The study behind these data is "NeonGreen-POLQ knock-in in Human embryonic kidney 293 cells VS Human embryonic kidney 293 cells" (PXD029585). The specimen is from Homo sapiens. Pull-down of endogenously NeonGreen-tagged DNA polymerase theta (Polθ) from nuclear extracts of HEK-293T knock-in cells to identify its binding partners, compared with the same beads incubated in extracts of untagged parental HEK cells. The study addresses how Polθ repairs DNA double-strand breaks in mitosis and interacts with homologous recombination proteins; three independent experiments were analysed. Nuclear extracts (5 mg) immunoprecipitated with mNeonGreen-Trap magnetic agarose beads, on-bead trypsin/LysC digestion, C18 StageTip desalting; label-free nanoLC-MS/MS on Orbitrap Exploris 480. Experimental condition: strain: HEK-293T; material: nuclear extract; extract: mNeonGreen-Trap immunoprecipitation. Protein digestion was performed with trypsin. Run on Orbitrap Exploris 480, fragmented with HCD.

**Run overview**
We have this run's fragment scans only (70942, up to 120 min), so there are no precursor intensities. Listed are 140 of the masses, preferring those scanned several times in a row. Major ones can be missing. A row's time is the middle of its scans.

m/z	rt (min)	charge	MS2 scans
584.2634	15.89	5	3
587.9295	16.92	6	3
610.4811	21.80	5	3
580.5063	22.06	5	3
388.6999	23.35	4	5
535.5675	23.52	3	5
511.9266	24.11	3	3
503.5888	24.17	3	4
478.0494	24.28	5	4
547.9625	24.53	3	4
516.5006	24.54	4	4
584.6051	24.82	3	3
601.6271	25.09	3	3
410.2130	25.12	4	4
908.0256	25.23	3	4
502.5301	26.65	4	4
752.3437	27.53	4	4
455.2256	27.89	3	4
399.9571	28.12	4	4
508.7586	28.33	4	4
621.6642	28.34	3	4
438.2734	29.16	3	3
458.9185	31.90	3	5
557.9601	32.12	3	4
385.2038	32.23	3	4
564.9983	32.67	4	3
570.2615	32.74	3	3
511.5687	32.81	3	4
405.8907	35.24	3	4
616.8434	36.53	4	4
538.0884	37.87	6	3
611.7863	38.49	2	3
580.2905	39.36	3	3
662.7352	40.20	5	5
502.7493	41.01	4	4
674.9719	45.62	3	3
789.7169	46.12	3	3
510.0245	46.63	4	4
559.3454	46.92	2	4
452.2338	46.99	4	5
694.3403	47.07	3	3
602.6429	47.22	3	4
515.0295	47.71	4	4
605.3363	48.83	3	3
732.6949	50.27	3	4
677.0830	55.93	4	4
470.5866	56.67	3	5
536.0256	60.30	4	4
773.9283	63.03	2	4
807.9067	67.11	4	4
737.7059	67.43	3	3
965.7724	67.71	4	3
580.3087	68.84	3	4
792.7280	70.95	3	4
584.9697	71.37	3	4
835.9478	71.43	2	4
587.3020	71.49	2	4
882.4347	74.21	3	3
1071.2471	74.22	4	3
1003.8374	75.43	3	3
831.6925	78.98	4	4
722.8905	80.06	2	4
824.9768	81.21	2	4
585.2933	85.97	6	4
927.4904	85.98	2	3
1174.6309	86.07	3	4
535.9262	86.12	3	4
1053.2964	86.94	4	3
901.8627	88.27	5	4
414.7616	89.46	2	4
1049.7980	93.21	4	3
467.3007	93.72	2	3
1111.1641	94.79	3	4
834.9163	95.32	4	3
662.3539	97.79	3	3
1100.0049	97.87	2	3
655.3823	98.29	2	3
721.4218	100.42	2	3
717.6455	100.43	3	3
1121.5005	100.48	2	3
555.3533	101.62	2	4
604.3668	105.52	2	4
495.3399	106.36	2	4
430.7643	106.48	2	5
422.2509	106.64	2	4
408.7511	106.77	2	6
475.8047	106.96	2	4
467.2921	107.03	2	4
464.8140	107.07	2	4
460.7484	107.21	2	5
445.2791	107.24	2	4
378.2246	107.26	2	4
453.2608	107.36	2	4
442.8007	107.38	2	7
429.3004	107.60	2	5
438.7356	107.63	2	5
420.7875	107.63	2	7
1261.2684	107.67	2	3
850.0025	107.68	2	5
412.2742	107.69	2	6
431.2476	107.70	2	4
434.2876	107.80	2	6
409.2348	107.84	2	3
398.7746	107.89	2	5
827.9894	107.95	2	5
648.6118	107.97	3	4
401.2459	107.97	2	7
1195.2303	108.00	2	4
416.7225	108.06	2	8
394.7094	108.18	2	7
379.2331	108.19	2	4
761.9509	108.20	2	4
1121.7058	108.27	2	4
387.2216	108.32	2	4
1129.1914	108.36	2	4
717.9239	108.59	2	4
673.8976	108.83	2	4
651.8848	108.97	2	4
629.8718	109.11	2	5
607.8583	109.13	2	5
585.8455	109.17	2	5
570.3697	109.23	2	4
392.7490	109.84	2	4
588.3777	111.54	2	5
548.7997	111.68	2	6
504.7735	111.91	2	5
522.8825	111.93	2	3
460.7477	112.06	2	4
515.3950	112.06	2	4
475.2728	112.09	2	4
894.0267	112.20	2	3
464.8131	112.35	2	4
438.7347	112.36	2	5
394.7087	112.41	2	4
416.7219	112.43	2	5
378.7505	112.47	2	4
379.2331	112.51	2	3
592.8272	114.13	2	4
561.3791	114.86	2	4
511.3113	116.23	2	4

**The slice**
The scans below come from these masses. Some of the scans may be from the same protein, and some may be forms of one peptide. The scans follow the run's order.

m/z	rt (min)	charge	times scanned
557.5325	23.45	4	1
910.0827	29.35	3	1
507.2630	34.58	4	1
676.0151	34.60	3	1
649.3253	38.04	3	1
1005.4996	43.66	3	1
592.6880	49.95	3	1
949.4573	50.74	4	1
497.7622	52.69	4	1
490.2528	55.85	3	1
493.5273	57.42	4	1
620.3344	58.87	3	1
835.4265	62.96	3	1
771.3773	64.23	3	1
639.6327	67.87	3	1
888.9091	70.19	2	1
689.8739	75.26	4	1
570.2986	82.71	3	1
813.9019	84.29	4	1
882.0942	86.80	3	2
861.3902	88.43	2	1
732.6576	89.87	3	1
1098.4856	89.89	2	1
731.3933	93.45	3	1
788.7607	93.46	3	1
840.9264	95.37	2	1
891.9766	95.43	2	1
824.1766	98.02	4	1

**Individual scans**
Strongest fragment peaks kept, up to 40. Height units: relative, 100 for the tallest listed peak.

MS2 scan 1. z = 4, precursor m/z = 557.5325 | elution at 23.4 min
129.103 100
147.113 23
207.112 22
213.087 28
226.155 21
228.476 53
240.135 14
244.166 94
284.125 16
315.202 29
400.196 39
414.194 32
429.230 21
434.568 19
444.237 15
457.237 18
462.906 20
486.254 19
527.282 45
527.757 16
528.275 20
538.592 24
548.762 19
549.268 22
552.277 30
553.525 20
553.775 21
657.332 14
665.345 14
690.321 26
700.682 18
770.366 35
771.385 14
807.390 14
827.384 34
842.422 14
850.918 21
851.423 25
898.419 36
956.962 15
Annotated peaks: 129.103: y1-H2O; 147.113: y1; 213.087: internal PD; 226.155: y2-H2O; 240.135: b2-H2O; 244.166: y2; 284.125: internal GEP; 315.202: y3; 462.906: b12 3+; 486.254: b4; 527.282: y5; 538.592: y16 3+; 657.332: y19 3+; 665.345: b11 2+; 770.366: y8; 807.390: y16 2+; 850.918: b16 2+; 851.423: b16 2+ isotope; 898.419: y10; 956.962: b18 2+
Peptide: KELDKHQLEAHGAGGEPDAPK (prob. 0.99)

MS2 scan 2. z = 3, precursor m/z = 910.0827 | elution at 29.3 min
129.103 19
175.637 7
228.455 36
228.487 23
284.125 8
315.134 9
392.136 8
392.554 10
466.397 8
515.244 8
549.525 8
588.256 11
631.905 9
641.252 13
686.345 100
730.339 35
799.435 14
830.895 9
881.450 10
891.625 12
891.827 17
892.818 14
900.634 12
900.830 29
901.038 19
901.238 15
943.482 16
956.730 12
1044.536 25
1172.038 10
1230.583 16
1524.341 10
Annotated peaks: 129.103: y1-H2O; 284.125: internal PGE; 515.244: b5; 641.252: internal PGEQND; 686.345: y6; 730.339: b7; 799.435: y7; 943.482: y9; 1044.536: y10; 1230.583: y12
Peptide: AAKEDSQPGEQNDQGETGSLPGQQEK (prob. 0.90)

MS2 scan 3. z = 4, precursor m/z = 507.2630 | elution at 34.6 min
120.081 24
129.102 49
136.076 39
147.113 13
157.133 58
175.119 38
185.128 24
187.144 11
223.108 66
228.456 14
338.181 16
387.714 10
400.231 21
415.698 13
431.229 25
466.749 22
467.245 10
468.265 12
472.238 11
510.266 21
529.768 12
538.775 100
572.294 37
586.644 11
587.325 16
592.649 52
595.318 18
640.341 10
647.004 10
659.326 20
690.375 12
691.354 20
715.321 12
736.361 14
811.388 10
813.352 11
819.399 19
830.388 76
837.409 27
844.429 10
Annotated peaks: 136.076: immonium Y; 175.119: y1; 223.108: a2; 387.714: y7 2+; 431.229: y8 2+; 466.749: y9 2+; 468.265: y4-NH3; 510.266: y10 2+; 529.768: y11-H2O 2+; 538.775: y11 2+; 592.649: y17 3+; 595.318: y12 2+; 647.004: y18 3+; 736.361: b6; 811.388: b16-NH3 2+; 819.399: b7-H2O; 837.409: b7; 844.429: y8-NH3
Peptide: SYSRLETLGSASTSTPGRR (prob. 0.99)

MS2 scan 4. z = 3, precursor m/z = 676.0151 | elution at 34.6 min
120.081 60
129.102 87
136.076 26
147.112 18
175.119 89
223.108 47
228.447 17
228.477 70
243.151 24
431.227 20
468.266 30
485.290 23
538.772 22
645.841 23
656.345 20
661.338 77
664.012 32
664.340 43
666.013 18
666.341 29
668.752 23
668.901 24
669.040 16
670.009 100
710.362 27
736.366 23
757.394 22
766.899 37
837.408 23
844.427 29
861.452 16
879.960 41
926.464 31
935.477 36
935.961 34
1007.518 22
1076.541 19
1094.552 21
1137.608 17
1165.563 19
The same neutral mass as scan 3, at another charge and at about the same time. Shared peaks include that scan's b6, b7, y1, y8 2+ and y11 2+.
Annotated peaks: 136.076: immonium Y; 175.119: y1; 223.108: a2; 243.151: y4 2+; 431.227: y8 2+; 468.266: y4-NH3; 485.290: y4; 538.772: y11 2+; 645.841: y13 2+; 656.345: y6-NH3; 670.009: p-H2O 3+; 710.362: y14 2+; 736.366: b6; 757.394: y7-NH3; 766.899: y15 2+; 837.408: b7; 844.427: y8-NH3; 861.452: y8; 879.960: y17-NH3 2+; 926.464: b18 2+; 1007.518: b9; 1076.541: y11; 1094.552: b10; 1165.563: b11
Peptide: SYSRLETLGSASTSTPGRR (prob. 0.99)

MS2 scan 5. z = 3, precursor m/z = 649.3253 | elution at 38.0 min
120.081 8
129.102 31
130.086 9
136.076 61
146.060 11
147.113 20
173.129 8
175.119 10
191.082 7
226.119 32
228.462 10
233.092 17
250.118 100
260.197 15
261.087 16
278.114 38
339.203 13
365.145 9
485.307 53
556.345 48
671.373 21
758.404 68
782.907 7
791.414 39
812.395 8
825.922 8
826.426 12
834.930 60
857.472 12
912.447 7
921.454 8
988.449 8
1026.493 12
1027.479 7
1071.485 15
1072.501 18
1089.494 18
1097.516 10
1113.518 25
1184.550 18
Annotated peaks: 129.102: y1-H2O; 130.086: y1-NH3; 136.076: immonium Y; 147.113: y1; 226.119: internal PQ; 250.118: a2; 260.197: y2; 261.087: b2-NH3; 278.114: b2; 339.203: internal PQL; 365.145: b3; 485.307: y4; 556.345: y5; 671.373: y6; 758.404: y7; 782.907: y15-NH3 2+; 791.414: y15 2+; 825.922: y16-H2O 2+; 826.426: y16-H2O 2+ isotope; 834.930: y16 2+; 857.472: y8; 988.449: b9; 1071.485: b10-H2O; 1089.494: b10
Peptide: NYSPRPESGTVSDAPQLK (prob. 0.99)

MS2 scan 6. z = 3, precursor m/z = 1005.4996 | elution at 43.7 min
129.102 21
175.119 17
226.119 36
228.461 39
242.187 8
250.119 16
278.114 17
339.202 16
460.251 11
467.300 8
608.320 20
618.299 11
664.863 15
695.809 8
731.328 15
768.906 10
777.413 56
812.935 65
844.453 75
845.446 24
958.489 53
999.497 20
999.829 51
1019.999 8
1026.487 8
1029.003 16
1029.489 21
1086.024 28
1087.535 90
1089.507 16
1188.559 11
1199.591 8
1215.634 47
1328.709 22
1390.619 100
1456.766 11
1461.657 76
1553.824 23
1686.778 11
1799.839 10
Compared with scan 5, the neutral mass is about 1068.52 Da heavier. The peaks in common include that scan's b2 and b10. Shifted by that mass: that scan's y1 to 1215.634 (y11 here), y2 to 1328.709 (y12 here), y4 to 1553.824 (y14 here).
Annotated peaks: 175.119: y1; 226.119: internal PQ; 242.187: internal LK; 250.119: a2; 278.114: b2; 339.202: internal PQL; 460.251: y4; 467.300: internal PQLK; 608.320: y11 2+; 618.299: b5; 664.863: y12 2+; 695.809: b13 2+; 731.328: b14 2+; 768.906: y14-NH3 2+; 777.413: y14 2+; 812.935: y15 2+; 844.453: y8; 958.489: y9; 999.497: p-H2O 3+; 999.829: p-NH3 3+; 1019.999: b19-H2O 2+; 1029.003: b19 2+; 1086.024: b20 2+; 1087.535: y10; 1089.507: b10; 1188.559: b11; 1215.634: y11; 1328.709: y12; 1390.619: b13; 1456.766: y13; 1461.657: b14; 1553.824: y14; 1686.778: b16; 1799.839: b17
Peptide: NYSPRPESGTVSDAPQLKENPSTVGVER (prob. 0.99)

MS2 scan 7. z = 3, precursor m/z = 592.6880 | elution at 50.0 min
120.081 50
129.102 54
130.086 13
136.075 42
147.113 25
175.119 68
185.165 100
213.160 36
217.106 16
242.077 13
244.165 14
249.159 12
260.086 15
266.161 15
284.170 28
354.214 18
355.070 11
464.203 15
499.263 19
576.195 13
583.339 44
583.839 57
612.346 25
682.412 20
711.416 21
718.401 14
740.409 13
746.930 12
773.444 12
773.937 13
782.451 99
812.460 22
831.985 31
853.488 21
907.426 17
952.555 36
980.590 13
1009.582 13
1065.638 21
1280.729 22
Annotated peaks: 129.102: y1-H2O; 130.086: y1-NH3; 147.113: y1; 185.165: a2; 213.160: b2; 266.161: y2-H2O; 284.170: y2; 499.263: y4; 612.346: y5; 711.416: y6; 746.930: y13 2+; 773.444: y14-H2O 2+; 773.937: y14-NH3 2+; 782.451: y14 2+; 831.985: y15 2+; 853.488: b8; 952.555: b9; 1065.638: b10
Peptide: IVAEIRGNVLVLSQHK (prob. 0.99)

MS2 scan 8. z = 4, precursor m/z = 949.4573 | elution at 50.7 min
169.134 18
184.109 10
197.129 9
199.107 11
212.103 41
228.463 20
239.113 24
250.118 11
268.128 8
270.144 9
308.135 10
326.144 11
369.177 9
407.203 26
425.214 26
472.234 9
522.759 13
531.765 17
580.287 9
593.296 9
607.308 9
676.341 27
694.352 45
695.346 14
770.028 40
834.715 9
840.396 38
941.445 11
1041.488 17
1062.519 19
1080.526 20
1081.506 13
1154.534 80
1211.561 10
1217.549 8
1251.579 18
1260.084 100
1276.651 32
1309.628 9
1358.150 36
Annotated peaks: 169.134: internal VP-CO; 184.109: internal PN-CO; 197.129: internal VP; 199.107: internal TP; 212.103: internal PN; 239.113: b2; 270.144: internal PAT; 308.135: b3-H2O; 326.144: b3; 407.203: b4-H2O; 425.214: b4; 531.765: b11-H2O 2+; 580.287: b12-H2O 2+; 593.296: b6; 607.308: y5; 676.341: b7-H2O; 694.352: b7; 770.028: y21 3+; 840.396: y23 3+; 941.445: y17 2+; 1041.488: y19 2+; 1062.519: b11-H2O; 1080.526: b11; 1154.534: y21 2+; 1211.561: y22 2+; 1251.579: y23-NH3 2+; 1260.084: y23 2+; 1276.651: b13; 1309.628: b26 2+; 1358.150: y25 2+
Peptide: THSVPATPTSTPVPNPEAESSSKEGELDARDLEMSK (prob. 0.90)

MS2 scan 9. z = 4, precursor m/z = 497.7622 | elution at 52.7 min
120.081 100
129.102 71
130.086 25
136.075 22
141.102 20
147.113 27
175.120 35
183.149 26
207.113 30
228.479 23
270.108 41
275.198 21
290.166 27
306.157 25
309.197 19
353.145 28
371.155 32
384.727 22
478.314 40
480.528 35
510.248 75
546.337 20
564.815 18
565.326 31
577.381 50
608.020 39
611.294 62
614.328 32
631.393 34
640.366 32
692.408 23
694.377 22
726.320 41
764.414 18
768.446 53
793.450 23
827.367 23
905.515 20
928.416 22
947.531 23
Annotated peaks: 120.081: immonium F; 175.120: y1; 270.108: internal PGD; 306.157: y2; 371.155: internal PGDT; 478.314: b4; 510.248: y4; 577.381: b5; 611.294: y5; 726.320: y6; 827.367: y7; 928.416: y8; 947.531: b9
Peptide: KHLVVPGDTITTDTGFMR (prob. 0.99)

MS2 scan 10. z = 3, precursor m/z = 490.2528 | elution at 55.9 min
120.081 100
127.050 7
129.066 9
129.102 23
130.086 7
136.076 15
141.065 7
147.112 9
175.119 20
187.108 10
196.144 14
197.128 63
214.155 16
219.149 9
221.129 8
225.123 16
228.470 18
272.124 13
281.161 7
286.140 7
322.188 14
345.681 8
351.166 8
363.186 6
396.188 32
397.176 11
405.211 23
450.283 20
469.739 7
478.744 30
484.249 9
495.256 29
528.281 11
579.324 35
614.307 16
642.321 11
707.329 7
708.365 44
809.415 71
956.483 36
Annotated peaks: 120.081: immonium F; 175.119: y1; 214.155: a2; 225.123: b2-NH3; 272.124: internal GDV; 281.161: b3-H2O; 286.140: internal LGD; 322.188: y2; 345.681: y5-H2O 2+; 396.188: b4-H2O; 397.176: b4-NH3; 405.211: y6 2+; 450.283: y3; 469.739: y7-H2O 2+; 478.744: y7 2+; 484.249: p-H2O 3+; 495.256: b5-H2O; 528.281: y8 2+; 579.324: y4; 614.307: y10 2+; 642.321: b6-H2O; 708.365: y5; 809.415: y6; 956.483: y7
Peptide: QLGDVFTEEKFR (prob. 0.99)

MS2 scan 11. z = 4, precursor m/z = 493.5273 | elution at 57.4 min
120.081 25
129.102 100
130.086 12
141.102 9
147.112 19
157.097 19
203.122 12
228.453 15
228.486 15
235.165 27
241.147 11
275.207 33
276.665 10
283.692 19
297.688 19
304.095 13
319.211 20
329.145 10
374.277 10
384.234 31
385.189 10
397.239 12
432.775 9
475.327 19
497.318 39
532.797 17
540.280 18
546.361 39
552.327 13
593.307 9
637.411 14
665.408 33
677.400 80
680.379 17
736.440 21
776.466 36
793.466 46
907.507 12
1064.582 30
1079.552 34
Annotated peaks: 129.102: y1-H2O; 130.086: y1-NH3; 147.112: y1; 157.097: internal GV; 275.207: y2; 297.688: b5 2+; 304.095: internal GDM; 329.145: internal GVGD; 374.277: y3; 384.234: b3; 397.239: b8 2+; 475.327: y4; 497.318: b4; 532.797: b11 2+; 540.280: y10 2+; 546.361: y5; 637.411: a6; 665.408: b6; 677.400: y6; 736.440: b7; 776.466: y7; 793.466: b8; 907.507: y8; 1064.582: b11; 1079.552: y10
Peptide: LNRLPAAGVGDMVMATVKK (prob. 0.99)

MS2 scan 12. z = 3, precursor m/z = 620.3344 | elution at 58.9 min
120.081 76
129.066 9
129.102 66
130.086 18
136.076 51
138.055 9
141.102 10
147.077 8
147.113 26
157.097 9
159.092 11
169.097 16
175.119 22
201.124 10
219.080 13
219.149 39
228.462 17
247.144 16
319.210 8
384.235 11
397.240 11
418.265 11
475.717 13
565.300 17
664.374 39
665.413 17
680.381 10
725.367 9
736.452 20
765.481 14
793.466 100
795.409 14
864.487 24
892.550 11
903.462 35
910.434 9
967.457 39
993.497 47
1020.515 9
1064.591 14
Relative to scan 11, this peptide measures about 112.10 Da lighter. Recurring here: that scan's b3, b6, b7, b8, b8 2+, b11 and y1. Shifted by that mass: that scan's y6 to 565.300 (y5 here), y7 to 664.374 (y6 here), y8 to 795.409 (y7 here), y10 to 967.457 (y9 here).
Annotated peaks: 129.066: internal AG; 129.102: y1-H2O; 130.086: y1-NH3; 141.102: internal PA-CO; 147.113: y1; 157.097: internal GV; 169.097: internal PA; 201.124: y4-NH3 2+; 219.080: internal M[+15.9949]A; 384.235: b3; 397.240: b8 2+; 418.265: y4; 475.717: y9-NH3 2+; 565.300: y5; 664.374: y6; 665.413: b6; 736.452: b7; 793.466: b8; 795.409: y7; 892.550: b9; 903.462: y9-CH4SO; 910.434: y8; 967.457: y9; 1064.591: b11
Peptide: LNRLPAAGVGDMVM[+15.9949]ATVK (prob. 0.99)

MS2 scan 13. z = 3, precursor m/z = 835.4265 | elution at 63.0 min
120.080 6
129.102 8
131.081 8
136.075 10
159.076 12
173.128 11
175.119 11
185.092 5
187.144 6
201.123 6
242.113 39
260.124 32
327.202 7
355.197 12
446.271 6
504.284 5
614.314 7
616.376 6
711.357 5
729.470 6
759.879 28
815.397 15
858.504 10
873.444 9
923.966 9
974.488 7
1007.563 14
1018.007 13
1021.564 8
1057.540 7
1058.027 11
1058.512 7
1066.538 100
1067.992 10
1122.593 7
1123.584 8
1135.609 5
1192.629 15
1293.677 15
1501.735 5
Annotated peaks: 131.081: a2; 136.075: immonium Y; 159.076: b2; 173.128: internal TV-CO; 175.119: y1; 185.092: internal PS; 201.123: internal TV; 242.113: b3-H2O; 260.124: b3; 355.197: b4-H2O; 504.284: y8 2+; 614.314: internal PSTTVQ; 711.357: y12 2+; 759.879: y13 2+; 815.397: y14-NH3 2+; 873.444: y15 2+; 923.966: y16 2+; 974.488: y17 2+; 1007.563: y8; 1018.007: y18 2+; 1058.027: y19-NH3 2+; 1066.538: y19 2+; 1122.593: y9; 1501.735: y13-NH3
Peptide: SATLPSTTVQPSPDDYGTELLRR (prob. 0.99)
Probable second peptide in the scan: YSQTGNYELAVALSR, 2+, precursor 836.42. Ions: 446.271: y4; 616.376: y6; 858.504: y8; 1021.564: y9; 1135.609: y10; 1192.629: y11; 1293.677: y12

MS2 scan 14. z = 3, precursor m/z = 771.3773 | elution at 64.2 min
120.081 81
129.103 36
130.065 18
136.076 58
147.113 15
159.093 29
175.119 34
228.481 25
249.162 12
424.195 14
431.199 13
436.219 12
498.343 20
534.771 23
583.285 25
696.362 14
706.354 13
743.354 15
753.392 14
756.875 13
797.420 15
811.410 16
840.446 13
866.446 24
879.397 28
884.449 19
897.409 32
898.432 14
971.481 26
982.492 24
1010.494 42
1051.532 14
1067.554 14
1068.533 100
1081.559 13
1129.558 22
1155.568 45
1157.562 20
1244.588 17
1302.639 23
Annotated peaks: 120.081: immonium F; 136.076: immonium Y; 175.119: y1; 436.219: y4; 534.771: y10 2+; 583.285: y5; 797.420: y7; 866.446: y8-H2O; 879.397: b9-H2O; 884.449: y8; 897.409: b9; 971.481: y9; 982.492: a10; 1010.494: b10; 1068.533: y10; 1155.568: y11; 1157.562: b11; 1244.588: b12; 1302.639: y12
Peptide: YRSASSASSLFSPSSTLFSSSR (prob. 0.99)

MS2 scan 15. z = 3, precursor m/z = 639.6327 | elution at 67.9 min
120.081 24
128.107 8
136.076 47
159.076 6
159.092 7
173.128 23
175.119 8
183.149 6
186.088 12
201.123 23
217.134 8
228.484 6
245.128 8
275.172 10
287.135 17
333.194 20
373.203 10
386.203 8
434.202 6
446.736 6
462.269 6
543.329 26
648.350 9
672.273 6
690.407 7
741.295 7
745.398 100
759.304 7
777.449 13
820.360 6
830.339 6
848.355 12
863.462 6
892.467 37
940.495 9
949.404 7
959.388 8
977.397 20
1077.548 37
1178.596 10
Annotated peaks: 120.081: immonium F; 136.076: immonium Y; 159.092: immonium W; 333.194: y2; 543.329: y4; 672.273: b6-H2O; 690.407: y5; 759.304: b7-H2O; 820.360: a8; 830.339: b8-H2O; 848.355: b8; 940.495: y7; 949.404: a9; 959.388: b9-H2O; 977.397: b9
Peptide: ETDRGMSAEYSFPIWK (prob. 0.90)
Probable second peptide in the scan: VTGQFPWSSLR, 2+, precursor 639.34. Ions: 175.119: y1; 201.123: b2; 386.203: b4; 462.269: y4; 648.350: y5; 745.398: y6; 892.467: y7; 1077.548: y9; 1178.596: y10

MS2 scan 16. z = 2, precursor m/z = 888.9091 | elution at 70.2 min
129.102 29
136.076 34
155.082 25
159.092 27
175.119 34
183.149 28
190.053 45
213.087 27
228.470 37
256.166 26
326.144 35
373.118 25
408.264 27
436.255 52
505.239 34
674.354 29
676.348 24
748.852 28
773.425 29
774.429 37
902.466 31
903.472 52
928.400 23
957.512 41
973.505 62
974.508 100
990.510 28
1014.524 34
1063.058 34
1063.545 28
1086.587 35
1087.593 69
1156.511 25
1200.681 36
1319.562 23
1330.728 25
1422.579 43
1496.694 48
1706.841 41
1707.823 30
Annotated peaks: 136.076: immonium Y; 175.119: y1; 256.166: b3; 928.400: y8; 1156.511: y10; 1319.562: y11; 1422.579: y12
Peptide: AAIVCYDLTDSSSFER (prob. 0.90)
Probable second peptide in the scan: TSQEELLAEVVQGQSR, 2+, precursor 887.45. Ions: 674.354: y6; 773.425: y7; 902.466: y8; 973.505: y9; 1086.587: y10

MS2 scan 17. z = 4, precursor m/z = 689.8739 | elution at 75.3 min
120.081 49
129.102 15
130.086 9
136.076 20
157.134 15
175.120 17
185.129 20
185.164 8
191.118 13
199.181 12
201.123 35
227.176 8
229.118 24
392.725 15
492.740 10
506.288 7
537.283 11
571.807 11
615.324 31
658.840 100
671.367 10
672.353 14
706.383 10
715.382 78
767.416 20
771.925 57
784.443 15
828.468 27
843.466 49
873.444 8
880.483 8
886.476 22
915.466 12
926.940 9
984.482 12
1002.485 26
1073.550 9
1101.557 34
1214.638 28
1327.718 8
Annotated peaks: 175.120: y1; 199.181: internal LL-CO; 201.123: a2; 227.176: internal LL; 229.118: b2; 392.725: y7 2+; 492.740: b9-H2O 2+; 506.288: y9 2+; 571.807: y10 2+; 615.324: y11 2+; 658.840: y12 2+; 706.383: y13-H2O 2+; 715.382: y13 2+; 767.416: y7-NH3; 771.925: y14 2+; 784.443: y7; 828.468: y15 2+; 843.466: y23 3+; 886.476: y24 3+; 984.482: b9-H2O; 1002.485: b9; 1101.557: b10; 1214.638: b11; 1327.718: b12
Peptide: VETNSRLDSVLLLSSMNLPGGELRR (prob. 0.99)

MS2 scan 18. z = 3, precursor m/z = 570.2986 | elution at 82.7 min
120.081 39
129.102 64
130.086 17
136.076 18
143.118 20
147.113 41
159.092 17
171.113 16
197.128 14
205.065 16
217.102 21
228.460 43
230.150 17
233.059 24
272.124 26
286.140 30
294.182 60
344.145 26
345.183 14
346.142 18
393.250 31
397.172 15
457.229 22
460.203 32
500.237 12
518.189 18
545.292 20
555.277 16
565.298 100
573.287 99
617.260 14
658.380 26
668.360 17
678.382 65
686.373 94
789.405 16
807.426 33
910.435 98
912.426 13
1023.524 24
Annotated peaks: 120.081: immonium F; 129.102: y1-H2O; 130.086: y1-NH3; 143.118: internal IG-CO; 147.113: y1; 171.113: internal IG; 197.128: y3 2+; 205.065: internal CE-CO; 217.102: internal IC; 230.150: b2; 233.059: internal CE; 272.124: internal GDV; 286.140: internal IGD; 294.182: y2; 344.145: internal DDI; 346.142: internal ICE; 393.250: y3; 457.229: internal DDII; 460.203: b4; 545.292: a5; 555.277: b5-H2O; 565.298: y5; 573.287: b5; 658.380: a6; 668.360: b6-H2O; 678.382: y6; 686.373: b6; 807.426: y7; 910.435: y8; 1023.524: y9
Peptide: TKDDIIICEIGDVFK (prob. 0.99)

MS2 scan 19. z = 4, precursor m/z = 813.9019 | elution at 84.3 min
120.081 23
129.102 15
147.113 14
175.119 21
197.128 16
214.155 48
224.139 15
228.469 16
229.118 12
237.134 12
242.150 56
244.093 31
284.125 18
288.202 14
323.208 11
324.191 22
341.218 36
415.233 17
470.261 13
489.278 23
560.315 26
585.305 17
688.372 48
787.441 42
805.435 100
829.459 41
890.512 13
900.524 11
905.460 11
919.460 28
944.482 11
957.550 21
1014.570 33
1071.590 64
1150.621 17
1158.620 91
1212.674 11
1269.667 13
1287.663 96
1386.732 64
Annotated peaks: 129.102: y1-H2O; 147.113: y1; 415.233: y7 2+; 829.459: y7; 919.460: b17 2+; 944.482: y8
Peptide: MAQDLKDIIEHLNTSGAPADTSDPLQQICK (prob. 0.60); or something unlisted (prob. 0.40)

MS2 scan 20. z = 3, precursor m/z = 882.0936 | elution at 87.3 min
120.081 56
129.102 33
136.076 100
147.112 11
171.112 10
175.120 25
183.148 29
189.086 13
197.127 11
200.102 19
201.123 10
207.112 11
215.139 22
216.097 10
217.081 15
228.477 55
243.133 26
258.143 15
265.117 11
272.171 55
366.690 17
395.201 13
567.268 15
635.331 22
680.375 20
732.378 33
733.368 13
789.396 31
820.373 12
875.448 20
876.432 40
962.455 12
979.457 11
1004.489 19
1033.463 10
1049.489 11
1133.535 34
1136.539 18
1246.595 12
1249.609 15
Annotated peaks: 129.102: y1-H2O; 136.076: immonium Y; 147.112: y1; 189.086: a2; 217.081: b2; 875.448: y8; 876.432: p-NH3 3+; 962.455: y9; 979.457: y18 2+; 1004.489: b11; 1049.489: y10; 1133.535: b12; 1136.539: y11; 1249.609: y12
Peptide: SESGGLGVSMVEYVLSSSPGDSCLRK (prob. 0.90)

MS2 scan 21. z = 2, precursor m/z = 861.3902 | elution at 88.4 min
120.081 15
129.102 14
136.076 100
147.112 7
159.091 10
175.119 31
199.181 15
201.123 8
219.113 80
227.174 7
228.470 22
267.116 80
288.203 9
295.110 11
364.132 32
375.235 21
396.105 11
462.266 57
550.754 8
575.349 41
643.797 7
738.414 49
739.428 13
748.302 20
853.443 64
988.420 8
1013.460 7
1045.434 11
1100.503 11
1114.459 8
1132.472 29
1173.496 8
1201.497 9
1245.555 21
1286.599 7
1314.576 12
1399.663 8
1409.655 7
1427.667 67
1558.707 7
Annotated peaks: none made
Peptide: no reliable match

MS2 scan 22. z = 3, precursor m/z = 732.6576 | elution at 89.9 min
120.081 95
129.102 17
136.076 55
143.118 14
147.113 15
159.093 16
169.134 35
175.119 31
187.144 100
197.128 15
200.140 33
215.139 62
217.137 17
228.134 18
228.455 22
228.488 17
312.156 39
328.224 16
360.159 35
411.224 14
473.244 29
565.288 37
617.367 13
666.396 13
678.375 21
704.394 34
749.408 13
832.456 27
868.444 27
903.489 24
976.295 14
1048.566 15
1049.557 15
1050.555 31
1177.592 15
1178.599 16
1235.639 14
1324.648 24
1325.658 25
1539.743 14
Annotated peaks: 120.081: immonium F; 136.076: immonium Y; 175.119: y1; 617.367: y5; 704.394: y6; 832.456: y7; 903.489: y8; 976.295: b8; 1050.555: y9
Peptide: M[+15.9949]YACQYCD[-18.0106]AVFAQSIELSR (prob. 0.35); or something unlisted (prob. 0.65)

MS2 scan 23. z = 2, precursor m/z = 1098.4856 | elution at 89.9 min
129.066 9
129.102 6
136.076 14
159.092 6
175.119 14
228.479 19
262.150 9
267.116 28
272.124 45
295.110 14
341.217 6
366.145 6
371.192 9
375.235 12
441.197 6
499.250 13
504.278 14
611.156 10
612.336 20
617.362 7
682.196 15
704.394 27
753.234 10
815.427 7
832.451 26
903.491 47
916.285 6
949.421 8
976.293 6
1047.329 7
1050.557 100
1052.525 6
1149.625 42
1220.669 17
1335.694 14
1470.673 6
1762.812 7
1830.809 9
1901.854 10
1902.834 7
Annotated peaks: none made
Peptide: unassigned

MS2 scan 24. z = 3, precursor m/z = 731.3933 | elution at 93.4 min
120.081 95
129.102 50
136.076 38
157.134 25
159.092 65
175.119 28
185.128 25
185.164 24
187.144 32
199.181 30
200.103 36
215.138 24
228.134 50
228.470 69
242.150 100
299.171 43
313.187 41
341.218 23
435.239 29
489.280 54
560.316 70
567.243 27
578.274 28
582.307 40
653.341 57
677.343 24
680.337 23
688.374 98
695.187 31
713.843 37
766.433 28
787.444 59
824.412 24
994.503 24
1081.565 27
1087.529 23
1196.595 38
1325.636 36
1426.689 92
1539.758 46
Annotated peaks: 120.081: immonium F; 129.102: y1-H2O; 242.150: b3; 299.171: internal VQA; 313.187: internal QAI; 341.218: b4; 435.239: y4; 582.307: y5; 653.341: y6; 713.843: y13 2+; 766.433: y7; 1081.565: y10; 1196.595: y11; 1325.636: y12; 1426.689: y13; 1539.758: y14
Peptide: AGIVQAIITEDSDLLAFGCKK (prob. 0.99)

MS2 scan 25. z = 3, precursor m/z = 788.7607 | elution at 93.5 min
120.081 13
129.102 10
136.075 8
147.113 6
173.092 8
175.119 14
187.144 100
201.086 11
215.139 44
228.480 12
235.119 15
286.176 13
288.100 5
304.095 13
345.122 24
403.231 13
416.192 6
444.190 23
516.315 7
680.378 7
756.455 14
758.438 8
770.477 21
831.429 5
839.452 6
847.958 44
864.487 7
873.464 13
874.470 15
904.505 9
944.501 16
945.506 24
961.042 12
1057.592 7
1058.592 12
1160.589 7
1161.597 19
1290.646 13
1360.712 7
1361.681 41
Annotated peaks: 120.081: immonium F; 175.119: y1; 288.100: b2; 345.122: b3; 444.190: b4; 680.378: y11 2+; 839.452: y14-NH3 2+; 847.958: y14 2+; 864.487: y6; 904.505: y15 2+; 961.042: y16 2+
Peptide: [+42.0106]-MNGVLIPHTPIAVDFWSLRR (prob. 0.90)
Probable second peptide in the scan: TIAECLADELINAAK, 2+, precursor 787.91. Ions: 147.113: y1; 215.139: b2; 286.176: b3; 403.231: y4; 516.315: y5; 758.438: y7; 873.464: y8; 944.501: y9; 1057.592: y10; 1160.589: y11

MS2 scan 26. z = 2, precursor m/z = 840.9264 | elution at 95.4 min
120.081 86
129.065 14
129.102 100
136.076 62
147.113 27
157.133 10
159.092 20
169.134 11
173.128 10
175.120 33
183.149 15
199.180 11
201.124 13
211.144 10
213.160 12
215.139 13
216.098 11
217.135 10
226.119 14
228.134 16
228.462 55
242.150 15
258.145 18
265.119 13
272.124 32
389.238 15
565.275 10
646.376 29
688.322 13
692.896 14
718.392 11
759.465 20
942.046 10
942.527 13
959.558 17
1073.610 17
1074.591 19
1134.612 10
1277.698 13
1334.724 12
Annotated peaks: 120.081: immonium F; 129.102: y1-H2O; 147.113: y1; 258.145: y2-H2O; 389.238: y3; 646.376: y6; 759.465: y7; 942.527: y9-NH3; 959.558: y9; 1073.610: y10; 1277.698: y12; 1334.724: y13
Peptide: DSGSGGFNSLISAVLEK (prob. 0.99)

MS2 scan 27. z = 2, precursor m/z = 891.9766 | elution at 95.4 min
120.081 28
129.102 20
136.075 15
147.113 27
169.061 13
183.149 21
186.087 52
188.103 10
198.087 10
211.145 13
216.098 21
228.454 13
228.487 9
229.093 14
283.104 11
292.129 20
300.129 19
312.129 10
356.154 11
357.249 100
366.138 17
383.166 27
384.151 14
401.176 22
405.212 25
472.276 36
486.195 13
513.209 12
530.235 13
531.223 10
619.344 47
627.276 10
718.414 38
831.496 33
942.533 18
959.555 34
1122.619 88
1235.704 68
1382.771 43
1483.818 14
Annotated peaks: 120.081: immonium F; 129.102: y1-H2O; 136.075: immonium Y; 147.113: y1; 169.061: b2-NH3; 183.149: internal PI-CO; 186.087: b2; 188.103: internal NT-CO; 198.087: internal NT-H2O; 211.145: internal PI; 216.098: internal NT; 229.093: internal NN; 283.104: b3-NH3; 292.129: internal YQ; 300.129: b3; 357.249: y3; 383.166: b4-H2O; 384.151: b4-NH3; 401.176: b4; 405.212: internal LYQ; 472.276: y4; 530.235: b5-H2O; 531.223: b5-NH3; 619.344: y5; 718.414: y6; 831.496: y7; 942.533: y8-NH3; 959.555: y8; 1122.619: y9; 1235.704: y10; 1382.771: y11; 1483.818: y12
Peptide: ANNTFLYQLVFDPIK (prob. 0.99)

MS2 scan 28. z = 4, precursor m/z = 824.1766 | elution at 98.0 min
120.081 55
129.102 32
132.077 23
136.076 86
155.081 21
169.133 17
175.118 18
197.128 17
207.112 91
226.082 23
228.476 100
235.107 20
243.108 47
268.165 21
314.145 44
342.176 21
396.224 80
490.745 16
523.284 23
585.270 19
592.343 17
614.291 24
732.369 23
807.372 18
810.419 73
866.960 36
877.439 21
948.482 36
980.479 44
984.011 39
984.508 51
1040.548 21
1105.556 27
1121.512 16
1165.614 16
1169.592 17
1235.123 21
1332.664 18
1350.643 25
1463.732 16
Annotated peaks: 120.081: immonium F; 129.102: y1-H2O; 136.076: immonium Y; 155.081: internal PG; 169.133: internal PV-CO; 197.128: internal PV; 207.112: a2; 235.107: b2; 268.165: internal PGL; 314.145: b3-H2O; 396.224: internal PGLQ; 585.270: internal PVMQE; 592.343: internal PGLQPV; 732.369: y12 2+; 810.419: y14 2+; 866.960: y15 2+; 877.439: y7; 948.482: y16 2+; 984.011: y17 2+; 984.508: y17 2+ isotope; 1040.548: y18 2+; 1121.512: y9; 1332.664: y23 2+; 1350.643: y11; 1463.732: y12
Peptide: SFPGLQPVMQELAYIGVLTKEDGEKETWK (prob. 0.90)

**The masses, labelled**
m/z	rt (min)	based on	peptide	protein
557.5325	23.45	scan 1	KELDKHQLEAHGAGGEPDAPK	ZBTB40
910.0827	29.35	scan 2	AAKEDSQPGEQNDQGETGSLPGQQEK	ZBTB40
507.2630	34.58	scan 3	SYSRLETLGSASTSTPGRR	CDCA5
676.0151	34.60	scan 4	SYSRLETLGSASTSTPGRR	CDCA5
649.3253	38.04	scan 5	NYSPRPESGTVSDAPQLK	EXO1
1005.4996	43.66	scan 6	NYSPRPESGTVSDAPQLKENPSTVGVER	EXO1
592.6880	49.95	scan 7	IVAEIRGNVLVLSQHK	PUM1
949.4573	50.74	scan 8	THSVPATPTSTPVPNPEAESSSKEGELDARDLEMSK	CDCA5
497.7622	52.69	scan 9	KHLVVPGDTITTDTGFMR	EXOSC2
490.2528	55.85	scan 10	QLGDVFTEEKFR	EXO1
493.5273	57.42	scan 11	LNRLPAAGVGDMVMATVKK	RPL23
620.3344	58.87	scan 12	LNRLPAAGVGDMVM[+15.9949]ATVK	RPL23
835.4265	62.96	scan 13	SATLPSTTVQPSPDDYGTELLRR	ZBTB40
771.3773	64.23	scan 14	YRSASSASSLFSPSSTLFSSSR	PUM1
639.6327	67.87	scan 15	ETDRGMSAEYSFPIWK	SAMM50
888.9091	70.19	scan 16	AAIVCYDLTDSSSFER	RAB24
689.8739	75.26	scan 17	VETNSRLDSVLLLSSMNLPGGELRR	EXOSC2
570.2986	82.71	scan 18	TKDDIIICEIGDVFK	SAMM50
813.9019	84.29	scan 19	MAQDLKDIIEHLNTSGAPADTSDPLQQICK (uncertain)	NUP62, if the peptide is right
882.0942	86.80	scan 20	SESGGLGVSMVEYVLSSSPGDSCLRK	PUM1
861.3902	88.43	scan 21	unlabelled	-
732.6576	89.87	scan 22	M[+15.9949]YACQYCD[-18.0106]AVFAQSIELSR (only a guess)	ZBTB40, if the peptide is right
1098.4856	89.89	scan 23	unlabelled	-
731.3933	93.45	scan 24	AGIVQAIITEDSDLLAFGCKK	EXO1
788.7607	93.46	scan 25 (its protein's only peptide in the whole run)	[+42.0106]-MNGVLIPHTPIAVDFWSLRR	DCLRE1B (rests on one peptide)
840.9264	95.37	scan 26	DSGSGGFNSLISAVLEK	ZBTB40
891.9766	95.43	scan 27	ANNTFLYQLVFDPIK	EXO1
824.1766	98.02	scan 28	SFPGLQPVMQELAYIGVLTKEDGEKETWK	ZBTB40

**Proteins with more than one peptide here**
- Scans 1, 2, 13, 26 and 28: 5 peptides of Zinc finger and BTB domain-containing protein 40 (ZBTB40, Q9NUA8). These scans cover residues 446-468, 508-524, 653-681, 698-723 and 779-799 of its 1239 residues. Scan 22 may belong here too.
- Scans 3, 4 and 8: 2 peptides of Sororin (CDCA5, Q96FF9). These scans cover residues 105-140 and 145-163 of its 252 residues.
- Scans 5, 6, 10, 24 and 27: 5 peptides of Exonuclease 1 (EXO1, Q9UQ84). These scans cover residues 161-181, 205-216, 278-292 and 374-401 of its 846 residues.
- Scans 7, 14 and 20: 3 peptides of Pumilio homolog 1 (PUM1, Q14671). These scans cover residues 212-237, 795-816 and 1061-1076 of its 1186 residues.
- Scans 9 and 17: 2 peptides of Exosome complex component RRP4 (EXOSC2, Q13868). These scans cover residues 24-41 and 98-122 of its 293 residues.
- Scans 11 and 12: 2 peptides of Large ribosomal subunit protein uL14 (RPL23, P62829). These scans cover residues 49-67 of its 140 residues.
- Scans 15 and 18: 2 peptides of Sorting and assembly machinery component 50 homolog (SAMM50, Q9Y512). These scans cover residues 58-72 and 206-221 of its 469 residues.